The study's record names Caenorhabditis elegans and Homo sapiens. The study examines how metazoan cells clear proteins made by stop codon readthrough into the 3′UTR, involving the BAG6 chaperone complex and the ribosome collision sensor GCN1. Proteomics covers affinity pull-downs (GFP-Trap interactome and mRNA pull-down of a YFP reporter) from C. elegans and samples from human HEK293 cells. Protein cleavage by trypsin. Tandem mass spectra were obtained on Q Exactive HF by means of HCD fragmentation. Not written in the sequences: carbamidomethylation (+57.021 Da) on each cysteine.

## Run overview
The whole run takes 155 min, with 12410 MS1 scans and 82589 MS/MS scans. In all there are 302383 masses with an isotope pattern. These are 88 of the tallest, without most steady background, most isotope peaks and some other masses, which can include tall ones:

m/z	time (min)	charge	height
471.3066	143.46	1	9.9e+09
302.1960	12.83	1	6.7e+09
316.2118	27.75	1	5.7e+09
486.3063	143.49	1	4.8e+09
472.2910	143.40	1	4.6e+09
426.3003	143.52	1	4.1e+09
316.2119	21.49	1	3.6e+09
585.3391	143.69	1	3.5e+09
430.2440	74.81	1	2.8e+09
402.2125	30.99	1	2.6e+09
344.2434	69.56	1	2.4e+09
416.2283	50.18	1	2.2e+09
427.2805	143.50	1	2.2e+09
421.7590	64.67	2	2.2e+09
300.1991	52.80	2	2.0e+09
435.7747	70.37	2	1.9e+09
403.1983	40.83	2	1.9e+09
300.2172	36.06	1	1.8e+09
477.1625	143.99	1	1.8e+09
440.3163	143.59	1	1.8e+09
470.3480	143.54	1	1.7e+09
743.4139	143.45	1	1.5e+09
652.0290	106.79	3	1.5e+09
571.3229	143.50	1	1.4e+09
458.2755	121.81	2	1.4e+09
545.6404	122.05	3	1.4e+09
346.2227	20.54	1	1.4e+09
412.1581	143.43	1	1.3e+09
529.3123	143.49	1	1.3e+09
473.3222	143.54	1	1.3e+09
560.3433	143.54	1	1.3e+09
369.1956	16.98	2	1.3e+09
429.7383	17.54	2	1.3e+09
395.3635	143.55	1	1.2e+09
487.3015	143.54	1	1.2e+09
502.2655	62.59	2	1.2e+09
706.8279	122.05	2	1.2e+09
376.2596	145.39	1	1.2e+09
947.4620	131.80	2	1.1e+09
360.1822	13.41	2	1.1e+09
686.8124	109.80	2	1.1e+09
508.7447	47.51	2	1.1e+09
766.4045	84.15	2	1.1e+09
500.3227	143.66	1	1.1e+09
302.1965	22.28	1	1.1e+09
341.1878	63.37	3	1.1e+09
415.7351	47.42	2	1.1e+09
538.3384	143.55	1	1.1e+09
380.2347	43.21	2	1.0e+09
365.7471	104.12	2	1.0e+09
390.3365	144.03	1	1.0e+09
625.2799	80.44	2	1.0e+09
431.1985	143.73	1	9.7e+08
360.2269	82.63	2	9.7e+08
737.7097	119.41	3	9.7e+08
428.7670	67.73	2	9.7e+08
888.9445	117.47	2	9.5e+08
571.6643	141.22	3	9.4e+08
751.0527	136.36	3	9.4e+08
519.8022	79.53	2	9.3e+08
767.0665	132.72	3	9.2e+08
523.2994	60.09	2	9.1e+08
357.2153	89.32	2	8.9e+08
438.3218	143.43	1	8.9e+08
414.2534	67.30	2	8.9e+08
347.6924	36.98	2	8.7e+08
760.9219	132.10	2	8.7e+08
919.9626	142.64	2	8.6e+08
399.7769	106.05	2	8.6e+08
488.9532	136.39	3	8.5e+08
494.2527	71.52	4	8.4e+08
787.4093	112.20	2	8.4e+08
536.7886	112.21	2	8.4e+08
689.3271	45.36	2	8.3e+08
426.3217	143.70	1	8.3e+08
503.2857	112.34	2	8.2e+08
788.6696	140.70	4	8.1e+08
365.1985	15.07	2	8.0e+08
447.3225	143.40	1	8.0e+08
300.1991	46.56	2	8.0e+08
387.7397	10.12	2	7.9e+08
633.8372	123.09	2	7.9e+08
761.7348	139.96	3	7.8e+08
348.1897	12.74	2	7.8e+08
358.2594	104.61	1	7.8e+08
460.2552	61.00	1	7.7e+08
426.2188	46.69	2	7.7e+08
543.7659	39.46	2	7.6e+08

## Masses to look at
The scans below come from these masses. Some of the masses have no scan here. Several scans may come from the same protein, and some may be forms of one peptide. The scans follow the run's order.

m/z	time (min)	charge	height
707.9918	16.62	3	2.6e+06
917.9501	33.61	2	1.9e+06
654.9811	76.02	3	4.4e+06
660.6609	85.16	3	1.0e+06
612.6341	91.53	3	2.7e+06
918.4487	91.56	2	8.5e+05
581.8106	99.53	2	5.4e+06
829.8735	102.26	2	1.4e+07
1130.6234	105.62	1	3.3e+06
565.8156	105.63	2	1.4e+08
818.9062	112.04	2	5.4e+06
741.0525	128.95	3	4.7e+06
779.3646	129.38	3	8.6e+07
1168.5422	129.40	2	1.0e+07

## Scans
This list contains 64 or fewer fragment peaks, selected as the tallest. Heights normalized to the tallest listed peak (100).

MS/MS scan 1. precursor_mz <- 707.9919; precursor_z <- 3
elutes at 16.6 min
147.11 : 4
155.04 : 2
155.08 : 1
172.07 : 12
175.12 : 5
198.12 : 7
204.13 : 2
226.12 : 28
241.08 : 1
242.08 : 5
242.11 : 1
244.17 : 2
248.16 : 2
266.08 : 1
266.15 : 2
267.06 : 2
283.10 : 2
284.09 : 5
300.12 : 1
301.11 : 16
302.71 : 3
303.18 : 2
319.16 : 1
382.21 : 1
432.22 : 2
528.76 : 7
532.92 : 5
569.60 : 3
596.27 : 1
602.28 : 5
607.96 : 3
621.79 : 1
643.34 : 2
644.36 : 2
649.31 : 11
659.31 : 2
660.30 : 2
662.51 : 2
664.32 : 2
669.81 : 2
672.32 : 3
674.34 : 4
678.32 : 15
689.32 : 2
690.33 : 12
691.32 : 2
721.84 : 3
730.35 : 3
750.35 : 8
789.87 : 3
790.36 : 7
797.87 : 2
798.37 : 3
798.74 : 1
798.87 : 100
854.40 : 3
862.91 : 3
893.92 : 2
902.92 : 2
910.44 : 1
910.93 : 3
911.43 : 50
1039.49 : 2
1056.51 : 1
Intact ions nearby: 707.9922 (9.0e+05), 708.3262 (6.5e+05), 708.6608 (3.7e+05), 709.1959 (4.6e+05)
Suggested sequence: NGEPQPGSP[+15.9949]GEP[+15.9949]GRP[+15.9949]GQP[+15.9949]GSR (0.75)
Explained peaks: 155.04 [b2-NH3]; 155.08 [int(PG)]; 172.07 [b2]; 175.12 [y1]; 198.12 [int(PQ-CO)]; 226.12 [int(PQ)]; 283.10 [b3-H2O]; 284.09 [b3-NH3]; 300.12 [int(P[+15.9949]GE)]; 301.11 [b3]; 432.22 [y4]; 528.76 [y10++]; 607.96 [y18+++]; 621.79 [y12++]; 669.81 [y13-NH3++]; 678.32 [y13++]; 721.84 [y14++]; 730.35 [y7]; 750.35 [y15++]; 789.87 [y16-H2O++]; 790.36 [y16-NH3++]; 798.87 [y16++]; 862.91 [y17++]; 902.92 [y18-NH3++]; 911.43 [y18++]; 1039.49 [y10-NH3]

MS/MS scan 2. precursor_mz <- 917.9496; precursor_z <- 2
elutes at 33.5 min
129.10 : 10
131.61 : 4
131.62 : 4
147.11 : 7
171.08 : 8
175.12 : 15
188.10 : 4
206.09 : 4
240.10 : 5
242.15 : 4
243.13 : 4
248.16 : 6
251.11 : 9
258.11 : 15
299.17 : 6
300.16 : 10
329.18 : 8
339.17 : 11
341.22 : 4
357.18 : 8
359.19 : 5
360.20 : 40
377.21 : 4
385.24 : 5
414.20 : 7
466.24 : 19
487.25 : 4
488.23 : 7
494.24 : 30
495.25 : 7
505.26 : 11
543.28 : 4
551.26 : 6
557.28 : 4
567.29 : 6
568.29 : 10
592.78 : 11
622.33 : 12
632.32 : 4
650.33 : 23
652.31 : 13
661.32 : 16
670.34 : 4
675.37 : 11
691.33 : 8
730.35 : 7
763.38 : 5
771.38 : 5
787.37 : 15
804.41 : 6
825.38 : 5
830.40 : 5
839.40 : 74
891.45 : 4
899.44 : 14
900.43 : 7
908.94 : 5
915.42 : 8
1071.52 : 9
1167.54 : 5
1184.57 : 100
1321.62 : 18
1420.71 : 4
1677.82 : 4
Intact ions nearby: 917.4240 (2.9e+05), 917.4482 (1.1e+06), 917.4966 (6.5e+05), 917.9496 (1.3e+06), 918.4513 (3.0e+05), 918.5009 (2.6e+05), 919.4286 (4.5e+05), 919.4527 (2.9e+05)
Suggested sequence: none found

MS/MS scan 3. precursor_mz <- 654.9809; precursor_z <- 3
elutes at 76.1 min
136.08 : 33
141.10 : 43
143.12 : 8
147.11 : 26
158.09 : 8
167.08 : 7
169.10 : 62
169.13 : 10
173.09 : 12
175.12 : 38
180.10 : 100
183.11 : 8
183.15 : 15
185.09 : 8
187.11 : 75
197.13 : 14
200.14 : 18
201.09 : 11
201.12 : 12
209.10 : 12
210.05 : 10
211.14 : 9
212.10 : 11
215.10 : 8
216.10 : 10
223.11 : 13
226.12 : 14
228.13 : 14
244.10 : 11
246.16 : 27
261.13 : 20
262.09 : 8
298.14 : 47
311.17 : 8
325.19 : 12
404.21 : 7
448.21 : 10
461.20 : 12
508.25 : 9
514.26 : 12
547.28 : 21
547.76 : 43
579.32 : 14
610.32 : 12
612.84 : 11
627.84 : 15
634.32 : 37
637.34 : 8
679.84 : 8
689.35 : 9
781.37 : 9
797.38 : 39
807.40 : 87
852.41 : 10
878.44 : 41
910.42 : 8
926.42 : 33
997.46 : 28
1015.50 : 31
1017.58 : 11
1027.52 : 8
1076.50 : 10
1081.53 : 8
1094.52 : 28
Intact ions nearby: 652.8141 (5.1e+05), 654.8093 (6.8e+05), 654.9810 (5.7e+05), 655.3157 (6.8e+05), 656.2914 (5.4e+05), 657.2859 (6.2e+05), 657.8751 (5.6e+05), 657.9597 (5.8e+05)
Suggested sequence: IM[+15.9949]NTETEIHAPYVSGER (0.99)
Explained peaks: 136.08 [imm(Y)]; 158.09 [y1-NH3]; 175.12 [y1]; 197.13 [b2-CH4SO]; 216.10 [y4-NH3++]; 261.13 [b2]; 311.17 [b3-CH4SO]; 404.21 [y7++]; 448.21 [y4]; 508.25 [y9++]; 547.28 [y5]; 679.84 [y12++]; 807.40 [y7]; 878.44 [y8]; 1015.50 [y9]

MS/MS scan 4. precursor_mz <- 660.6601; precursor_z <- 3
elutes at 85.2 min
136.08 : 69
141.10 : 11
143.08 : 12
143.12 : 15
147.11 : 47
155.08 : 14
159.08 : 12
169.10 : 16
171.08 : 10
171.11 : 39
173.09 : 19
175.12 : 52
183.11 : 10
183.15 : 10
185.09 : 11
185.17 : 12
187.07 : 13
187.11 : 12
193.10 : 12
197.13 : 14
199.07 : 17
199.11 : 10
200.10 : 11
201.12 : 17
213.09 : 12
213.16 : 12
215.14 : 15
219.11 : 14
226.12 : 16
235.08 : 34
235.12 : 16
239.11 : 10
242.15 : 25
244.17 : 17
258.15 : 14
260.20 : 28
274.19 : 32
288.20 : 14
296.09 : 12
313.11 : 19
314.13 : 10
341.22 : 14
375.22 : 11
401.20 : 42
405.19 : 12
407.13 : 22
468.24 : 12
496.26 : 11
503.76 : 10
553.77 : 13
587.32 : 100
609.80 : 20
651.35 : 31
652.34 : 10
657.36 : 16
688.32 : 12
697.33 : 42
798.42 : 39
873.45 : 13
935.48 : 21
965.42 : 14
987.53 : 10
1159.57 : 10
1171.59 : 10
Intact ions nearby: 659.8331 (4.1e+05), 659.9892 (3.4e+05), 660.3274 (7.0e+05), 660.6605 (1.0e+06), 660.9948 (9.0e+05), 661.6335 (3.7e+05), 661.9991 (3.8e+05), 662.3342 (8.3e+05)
Suggested sequence: HN[-17.0265]GDFVRPISATDPSVER (0.40)
Explained peaks: 175.12 [y1]; 235.08 [b2]; 314.13 [int(TDP)]; 405.19 [b7++]; 407.13 [b4]; 553.77 [b10++]; 587.32 [y5]; 688.32 [b13-H2O++]; 697.33 [b13++]; 873.45 [y16++]; 1159.57 [b11-H2O]; 1171.59 [y11]

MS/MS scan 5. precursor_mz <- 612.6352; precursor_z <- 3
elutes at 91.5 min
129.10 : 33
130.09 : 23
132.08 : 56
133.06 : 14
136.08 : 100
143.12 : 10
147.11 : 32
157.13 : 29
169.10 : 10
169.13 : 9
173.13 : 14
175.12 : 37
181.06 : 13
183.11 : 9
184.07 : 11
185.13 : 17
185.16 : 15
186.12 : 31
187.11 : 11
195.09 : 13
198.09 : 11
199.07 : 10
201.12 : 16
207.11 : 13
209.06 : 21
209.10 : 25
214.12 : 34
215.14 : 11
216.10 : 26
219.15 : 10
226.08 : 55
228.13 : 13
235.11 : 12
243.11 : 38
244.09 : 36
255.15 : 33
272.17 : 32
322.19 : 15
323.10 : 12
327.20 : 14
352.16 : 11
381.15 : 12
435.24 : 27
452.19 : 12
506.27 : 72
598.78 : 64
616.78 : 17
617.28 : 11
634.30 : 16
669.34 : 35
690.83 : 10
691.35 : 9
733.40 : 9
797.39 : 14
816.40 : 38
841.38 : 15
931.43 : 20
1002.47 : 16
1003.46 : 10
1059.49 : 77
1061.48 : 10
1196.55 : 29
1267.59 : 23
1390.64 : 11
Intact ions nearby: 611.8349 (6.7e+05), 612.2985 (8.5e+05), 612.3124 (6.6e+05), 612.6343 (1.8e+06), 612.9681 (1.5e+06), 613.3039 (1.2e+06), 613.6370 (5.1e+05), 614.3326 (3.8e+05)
Suggested sequence: NQNVIAHGADFYAYPR (0.99)
Explained peaks: 136.08 [imm(Y)]; 157.13 [int(IA-CO)]; 175.12 [y1]; 185.13 [int(IA)]; 186.12 [int(NV-CO)]; 195.09 [int(HG)]; 207.11 [int(YA-CO)]; 209.10 [int(AH)]; 214.12 [int(NV)]; 226.08 [b2-NH3]; 235.11 [int(YA)]; 243.11 [b2]; 244.09 [int(GAD)]; 255.15 [y2-NH3]; 272.17 [y2]; 322.19 [int(IAH)]; 327.20 [int(NVI)]; 381.15 [int(HGAD)]; 435.24 [y3]; 506.27 [y4]; 598.78 [y10++]; 634.30 [y11++]; 669.34 [y5]; 690.83 [y12++]; 797.39 [y14++]; 816.40 [y6]; 931.43 [y7]; 1002.47 [y8]; 1003.46 [b10-NH3]; 1059.49 [y9]; 1196.55 [y10]; 1267.59 [y11]

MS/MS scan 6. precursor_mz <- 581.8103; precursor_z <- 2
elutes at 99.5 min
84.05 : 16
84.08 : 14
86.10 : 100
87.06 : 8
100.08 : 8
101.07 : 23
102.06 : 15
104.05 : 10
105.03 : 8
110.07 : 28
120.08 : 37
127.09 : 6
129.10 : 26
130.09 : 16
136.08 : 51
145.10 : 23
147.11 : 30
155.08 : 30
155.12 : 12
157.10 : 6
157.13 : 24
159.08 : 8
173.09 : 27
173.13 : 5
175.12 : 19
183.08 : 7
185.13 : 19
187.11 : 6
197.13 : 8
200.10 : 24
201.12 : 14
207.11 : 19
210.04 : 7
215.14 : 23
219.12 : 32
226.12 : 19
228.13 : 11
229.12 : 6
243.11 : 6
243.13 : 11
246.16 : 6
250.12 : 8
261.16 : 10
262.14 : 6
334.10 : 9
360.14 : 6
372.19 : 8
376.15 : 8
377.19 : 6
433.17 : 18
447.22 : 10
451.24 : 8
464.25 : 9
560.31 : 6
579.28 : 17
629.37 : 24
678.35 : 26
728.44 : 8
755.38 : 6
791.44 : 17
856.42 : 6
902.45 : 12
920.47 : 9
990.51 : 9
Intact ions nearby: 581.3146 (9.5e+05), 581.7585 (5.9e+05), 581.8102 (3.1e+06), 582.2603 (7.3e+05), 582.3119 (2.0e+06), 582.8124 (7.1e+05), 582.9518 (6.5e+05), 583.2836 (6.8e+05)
Suggested sequence: ATAQIVDW[+31.9898]VK (0.90)
Explained peaks: 84.05 [imm(Q-NH3)]; 84.08 [imm(K-NH3)]; 86.10 [imm(L/I)]; 101.07 [imm(Q)]; 129.10 [y1-H2O]; 130.09 [y1-NH3]; 145.10 [a2]; 147.11 [y1]; 155.08 [b2-H2O]; 173.09 [b2]; 226.12 [b3-H2O]; 372.19 [b4]; 433.17 [int(VDW[+31.9898])]; 447.22 [y3-NH3]; 451.24 [y7-H2O++]; 464.25 [y3]; 579.28 [y4]; 678.35 [y5]; 791.44 [y6]; 902.45 [y7-NH3]; 990.51 [y8]

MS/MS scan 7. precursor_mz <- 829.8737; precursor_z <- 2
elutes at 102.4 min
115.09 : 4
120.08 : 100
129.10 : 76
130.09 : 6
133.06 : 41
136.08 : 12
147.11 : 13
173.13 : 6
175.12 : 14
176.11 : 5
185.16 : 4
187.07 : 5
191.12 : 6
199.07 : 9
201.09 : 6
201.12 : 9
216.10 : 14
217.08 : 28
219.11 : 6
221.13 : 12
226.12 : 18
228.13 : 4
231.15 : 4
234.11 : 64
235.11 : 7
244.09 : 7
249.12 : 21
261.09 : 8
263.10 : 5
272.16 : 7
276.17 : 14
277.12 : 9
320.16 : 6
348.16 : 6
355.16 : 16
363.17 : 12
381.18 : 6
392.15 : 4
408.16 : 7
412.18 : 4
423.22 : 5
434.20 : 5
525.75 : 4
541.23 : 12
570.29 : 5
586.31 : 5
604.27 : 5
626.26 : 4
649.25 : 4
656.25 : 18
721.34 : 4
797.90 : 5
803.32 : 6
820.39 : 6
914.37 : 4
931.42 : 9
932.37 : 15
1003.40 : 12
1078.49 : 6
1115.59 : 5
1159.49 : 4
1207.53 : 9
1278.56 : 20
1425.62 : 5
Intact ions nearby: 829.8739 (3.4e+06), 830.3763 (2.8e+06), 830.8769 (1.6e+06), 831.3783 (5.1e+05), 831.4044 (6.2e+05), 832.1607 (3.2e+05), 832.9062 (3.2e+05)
Suggested sequence: FKPQEGEDFEAFTN (0.99)
Explained peaks: 120.08 [imm(F)]; 133.06 [y1]; 187.07 [int(EG)]; 191.12 [int(AF-CO)]; 201.09 [int(EA)]; 216.10 [y2-H2O]; 217.08 [y2-NH3]; 219.11 [int(AF)]; 221.13 [int(FT-CO)]; 226.12 [int(PQ)]; 234.11 [y2]; 235.11 [int(DF-CO)]; 249.12 [int(FT)]; 263.10 [int(DF)]; 276.17 [b2]; 277.12 [int(FE)]; 320.16 [int(AFT)]; 348.16 [int(FEA)]; 355.16 [int(PQE)]; 363.17 [y3-H2O]; 381.18 [y3]; 392.15 [int(EDF)]; 412.18 [int(PQEG)]; 434.20 [y4-H2O]; 541.23 [int(PQEGE)]; 604.27 [b10++]; 656.25 [int(PQEGED)]; 931.42 [b8]; 1078.49 [b9]; 1207.53 [b10]; 1278.56 [b11]

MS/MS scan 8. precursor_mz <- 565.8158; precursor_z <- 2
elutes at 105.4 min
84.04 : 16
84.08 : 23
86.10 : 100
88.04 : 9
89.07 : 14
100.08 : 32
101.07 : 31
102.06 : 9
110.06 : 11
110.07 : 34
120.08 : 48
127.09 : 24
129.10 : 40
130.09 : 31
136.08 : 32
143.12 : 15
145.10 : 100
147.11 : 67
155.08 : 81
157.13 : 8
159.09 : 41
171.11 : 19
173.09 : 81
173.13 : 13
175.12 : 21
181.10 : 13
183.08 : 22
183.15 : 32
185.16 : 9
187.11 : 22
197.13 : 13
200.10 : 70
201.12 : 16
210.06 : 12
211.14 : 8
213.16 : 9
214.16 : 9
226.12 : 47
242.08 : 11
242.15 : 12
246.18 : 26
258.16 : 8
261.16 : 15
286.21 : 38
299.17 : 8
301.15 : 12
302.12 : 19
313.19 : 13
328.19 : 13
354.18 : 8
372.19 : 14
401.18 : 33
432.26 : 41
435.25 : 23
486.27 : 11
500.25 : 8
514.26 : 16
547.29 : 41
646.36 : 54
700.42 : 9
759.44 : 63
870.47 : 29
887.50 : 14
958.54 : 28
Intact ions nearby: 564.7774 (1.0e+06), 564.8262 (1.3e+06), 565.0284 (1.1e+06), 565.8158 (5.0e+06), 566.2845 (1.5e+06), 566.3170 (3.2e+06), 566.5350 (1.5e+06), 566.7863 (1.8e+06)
Compared with scan 6, this peptide measures about 31.99 Da lighter. Recurring here: that scan's b2, b4 and y1. Moved by the same mass: that scan's y3 to 432.26, y4 to 547.29, y5 to 646.36, y6 to 759.44, y8 to 958.54.
Suggested sequence: ATAQIVDWVK (0.99)
Explained peaks: 84.04 [imm(Q-NH3)]; 84.08 [imm(K-NH3)]; 86.10 [imm(L/I)]; 88.04 [imm(D)]; 101.07 [imm(Q)]; 129.10 [y1-H2O]; 130.09 [y1-NH3]; 145.10 [a2]; 147.11 [y1]; 155.08 [b2-H2O]; 159.09 [imm(W)]; 173.09 [b2]; 185.16 [int(IV-CO)]; 200.10 [int(AQ)]; 213.16 [int(IV)]; 214.16 [int(QI-CO)]; 226.12 [b3-H2O]; 242.15 [int(QI)]; 246.18 [y2]; 301.15 [int(TAQ)]; 302.12 [int(DW)]; 313.19 [int(AQI)]; 328.19 [int(IVD)]; 354.18 [b4-H2O]; 372.19 [b4]; 401.18 [int(VDW)]; 432.26 [y3]; 435.25 [y7-H2O++]; 500.25 [int(VDWV)]; 514.26 [int(IVDW)]; 547.29 [y4]; 646.36 [y5]; 759.44 [y6]; 870.47 [y7-NH3]; 887.50 [y7]; 958.54 [y8]

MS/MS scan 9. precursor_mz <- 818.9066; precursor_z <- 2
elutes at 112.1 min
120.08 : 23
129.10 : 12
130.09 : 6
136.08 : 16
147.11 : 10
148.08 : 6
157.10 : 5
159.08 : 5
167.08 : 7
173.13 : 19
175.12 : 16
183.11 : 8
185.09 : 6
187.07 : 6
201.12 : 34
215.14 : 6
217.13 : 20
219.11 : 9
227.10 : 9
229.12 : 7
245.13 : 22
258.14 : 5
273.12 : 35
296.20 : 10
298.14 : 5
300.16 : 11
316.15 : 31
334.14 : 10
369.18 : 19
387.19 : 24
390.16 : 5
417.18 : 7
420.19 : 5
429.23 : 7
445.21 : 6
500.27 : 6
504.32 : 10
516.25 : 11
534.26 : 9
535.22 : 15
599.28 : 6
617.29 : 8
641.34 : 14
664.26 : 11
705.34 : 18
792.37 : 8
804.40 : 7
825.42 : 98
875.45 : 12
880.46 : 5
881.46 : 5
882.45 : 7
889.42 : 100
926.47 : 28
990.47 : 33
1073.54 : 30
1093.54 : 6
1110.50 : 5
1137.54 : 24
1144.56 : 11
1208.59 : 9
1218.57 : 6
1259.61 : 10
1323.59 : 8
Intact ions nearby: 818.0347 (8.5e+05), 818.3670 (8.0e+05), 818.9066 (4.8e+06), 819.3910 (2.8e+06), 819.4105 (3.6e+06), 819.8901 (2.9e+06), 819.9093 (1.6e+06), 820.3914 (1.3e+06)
Suggested sequence: ISLDAFTPSPGM[+15.9949]QTR (0.99)
Explained peaks: 120.08 [imm(F)]; 173.13 [a2]; 175.12 [y1]; 183.11 [b2-H2O]; 201.12 [b2]; 296.20 [b3-H2O]; 298.14 [int(SLD-H2O)]; 300.16 [int(LDA)]; 316.15 [int(SLD)]; 334.14 [int(DAF)]; 387.19 [int(SLDA)]; 429.23 [b4]; 445.21 [y8++]; 500.27 [b5]; 641.34 [y6-CH4SO]; 705.34 [y6]; 792.37 [y7]; 825.42 [y8-CH4SO]; 889.42 [y8]; 926.47 [y9-CH4SO]; 990.47 [y9]; 1073.54 [y10-CH4SO]; 1137.54 [y10]; 1208.59 [y11]; 1259.61 [y12-CH4SO]; 1323.59 [y12]

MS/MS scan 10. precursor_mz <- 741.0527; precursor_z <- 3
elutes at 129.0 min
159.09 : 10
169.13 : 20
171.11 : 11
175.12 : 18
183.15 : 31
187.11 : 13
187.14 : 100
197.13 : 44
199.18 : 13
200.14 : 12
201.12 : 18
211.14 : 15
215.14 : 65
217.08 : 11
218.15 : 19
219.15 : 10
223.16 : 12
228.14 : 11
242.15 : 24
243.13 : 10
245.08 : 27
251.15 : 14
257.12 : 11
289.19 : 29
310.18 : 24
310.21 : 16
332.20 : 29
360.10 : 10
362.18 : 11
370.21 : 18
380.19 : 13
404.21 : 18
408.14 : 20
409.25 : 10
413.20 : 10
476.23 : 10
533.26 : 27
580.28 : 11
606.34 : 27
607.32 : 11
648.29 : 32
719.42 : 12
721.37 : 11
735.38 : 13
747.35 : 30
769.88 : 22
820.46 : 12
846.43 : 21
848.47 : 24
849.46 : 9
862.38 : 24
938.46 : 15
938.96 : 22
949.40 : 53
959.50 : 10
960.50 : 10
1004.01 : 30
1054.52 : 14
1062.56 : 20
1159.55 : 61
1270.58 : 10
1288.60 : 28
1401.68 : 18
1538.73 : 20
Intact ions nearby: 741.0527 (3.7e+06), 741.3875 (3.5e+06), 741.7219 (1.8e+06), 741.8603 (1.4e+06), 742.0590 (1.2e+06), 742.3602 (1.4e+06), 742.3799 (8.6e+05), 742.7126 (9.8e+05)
Suggested sequence: LTLQQVHIEPLSDVDEDAAK (0.99)
Explained peaks: 183.15 [int(PL-CO)]; 187.14 [a2]; 197.13 [b2-H2O]; 200.14 [y2-H2O]; 201.12 [y2-NH3]; 211.14 [int(PL)]; 215.14 [b2]; 217.08 [int(DE-CO)]; 218.15 [y2]; 223.16 [int(HI-CO)]; 228.14 [int(QV)]; 242.15 [int(LQ)]; 243.13 [int(IE)]; 245.08 [int(DE)]; 251.15 [int(HI)]; 257.12 [int(QQ)]; 289.19 [y3]; 310.21 [b3-H2O]; 360.10 [int(DED)]; 362.18 [int(HIE-H2O)]; 370.21 [int(LQQ)]; 380.19 [int(HIE)]; 404.21 [y4]; 413.20 [int(PLSD)]; 533.26 [y5]; 580.28 [y11++]; 648.29 [y6]; 735.38 [parent-NH3+++]; 747.35 [y7]; 769.88 [y14++]; 820.46 [b7]; 862.38 [y8]; 938.46 [y17-H2O++]; 938.96 [y17-NH3++]; 949.40 [y9]; 1004.01 [y18++]; 1054.52 [y19++]; 1159.55 [y11]; 1270.58 [y12-H2O]; 1288.60 [y12]; 1401.68 [y13]; 1538.73 [y14]

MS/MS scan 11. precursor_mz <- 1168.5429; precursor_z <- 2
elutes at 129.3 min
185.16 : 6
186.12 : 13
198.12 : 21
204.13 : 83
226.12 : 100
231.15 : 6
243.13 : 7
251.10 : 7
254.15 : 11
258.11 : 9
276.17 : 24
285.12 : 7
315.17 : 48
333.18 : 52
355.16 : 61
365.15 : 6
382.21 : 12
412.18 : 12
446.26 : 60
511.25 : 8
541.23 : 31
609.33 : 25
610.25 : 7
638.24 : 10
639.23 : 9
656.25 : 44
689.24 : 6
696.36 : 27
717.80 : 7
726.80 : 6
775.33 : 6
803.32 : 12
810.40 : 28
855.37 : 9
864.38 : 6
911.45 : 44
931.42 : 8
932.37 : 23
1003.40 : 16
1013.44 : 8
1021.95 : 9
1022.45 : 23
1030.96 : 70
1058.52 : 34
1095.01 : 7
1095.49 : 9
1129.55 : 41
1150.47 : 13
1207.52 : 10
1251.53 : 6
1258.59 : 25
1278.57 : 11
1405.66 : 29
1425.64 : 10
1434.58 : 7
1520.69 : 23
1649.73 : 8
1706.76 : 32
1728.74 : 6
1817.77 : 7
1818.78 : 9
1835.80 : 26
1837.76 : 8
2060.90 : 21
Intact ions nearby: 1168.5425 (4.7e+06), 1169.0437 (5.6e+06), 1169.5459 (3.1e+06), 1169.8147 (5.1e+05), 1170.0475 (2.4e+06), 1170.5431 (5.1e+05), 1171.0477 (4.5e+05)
Against scan 7, the neutral mass is about 677.34 Da heavier. The peaks in common include scan 7's b2, b8, b10 and b11. Shifted by that mass: that scan's y1 to 810.40 (y7 here), y2 to 911.45 (y8 here), y3 to 1058.52 (y9 here).
Suggested sequence: FKPQEGEDFEAFTNSYLEGK (0.99)
Explained peaks: 186.12 [y2-H2O]; 198.12 [int(PQ-CO)]; 204.13 [y2]; 226.12 [int(PQ)]; 243.13 [int(LE)]; 251.10 [int(SY)]; 258.11 [int(QE)]; 276.17 [b2]; 315.17 [y3-H2O]; 333.18 [y3]; 355.16 [int(PQE)]; 365.15 [int(NSY)]; 412.18 [int(PQEG)]; 446.26 [y4]; 541.23 [int(PQEGE)]; 609.33 [y5]; 656.25 [int(PQEGED)]; 696.36 [y6]; 810.40 [y7]; 855.37 [b15-H2O++]; 864.38 [b15++]; 911.45 [y8]; 931.42 [b8]; 1021.95 [y18-H2O++]; 1022.45 [y18-NH3++]; 1030.96 [y18++]; 1058.52 [y9]; 1095.01 [y19++]; 1095.49 [b19++]; 1129.55 [y10]; 1207.52 [b10]; 1258.59 [y11]; 1278.57 [b11]; 1405.66 [y12]; 1425.64 [b12]; 1520.69 [y13]; 1649.73 [y14]; 1706.76 [y15]; 1817.77 [y16-H2O]; 1818.78 [y16-NH3]; 1835.80 [y16]; 2060.90 [y18]

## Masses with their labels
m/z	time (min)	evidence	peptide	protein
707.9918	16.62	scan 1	NGEPQPGSP[+15.9949]GEP[+15.9949]GRP[+15.9949]GQP[+15.9949]GSR (uncertain)	col-119, if the peptide is right
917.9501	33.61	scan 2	not assigned	-
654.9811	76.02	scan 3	IM[+15.9949]NTETEIHAPYVSGER	psd-1
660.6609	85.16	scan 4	HN[-17.0265]GDFVRPISATDPSVER (only a guess)	PH domain-containing protein (Q20329), if the peptide is right
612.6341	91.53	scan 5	NQNVIAHGADFYAYPR	dpf-4
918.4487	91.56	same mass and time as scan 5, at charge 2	NQNVIAHGADFYAYPR	dpf-4
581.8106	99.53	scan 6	ATAQIVDW[+31.9898]VK	pdi-1
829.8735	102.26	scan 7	FKPQEGEDFEAFTN	pdi-1
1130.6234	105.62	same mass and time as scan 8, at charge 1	ATAQIVDWVK	pdi-1
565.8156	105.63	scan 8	ATAQIVDWVK	pdi-1
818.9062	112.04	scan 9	ISLDAFTPSPGM[+15.9949]QTR	PH domain-containing protein (Q20329)
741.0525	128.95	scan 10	LTLQQVHIEPLSDVDEDAAK	tank-1
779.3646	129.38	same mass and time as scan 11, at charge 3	FKPQEGEDFEAFTNSYLEGK	pdi-1
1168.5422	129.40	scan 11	FKPQEGEDFEAFTNSYLEGK	pdi-1

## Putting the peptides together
- Scans 6, 7, 8 and 11: 3 peptides of Protein disulfide-isomerase 1 (pdi-1, Q17967). These scans cover residues 117-126 and 327-346 of its 485 residues.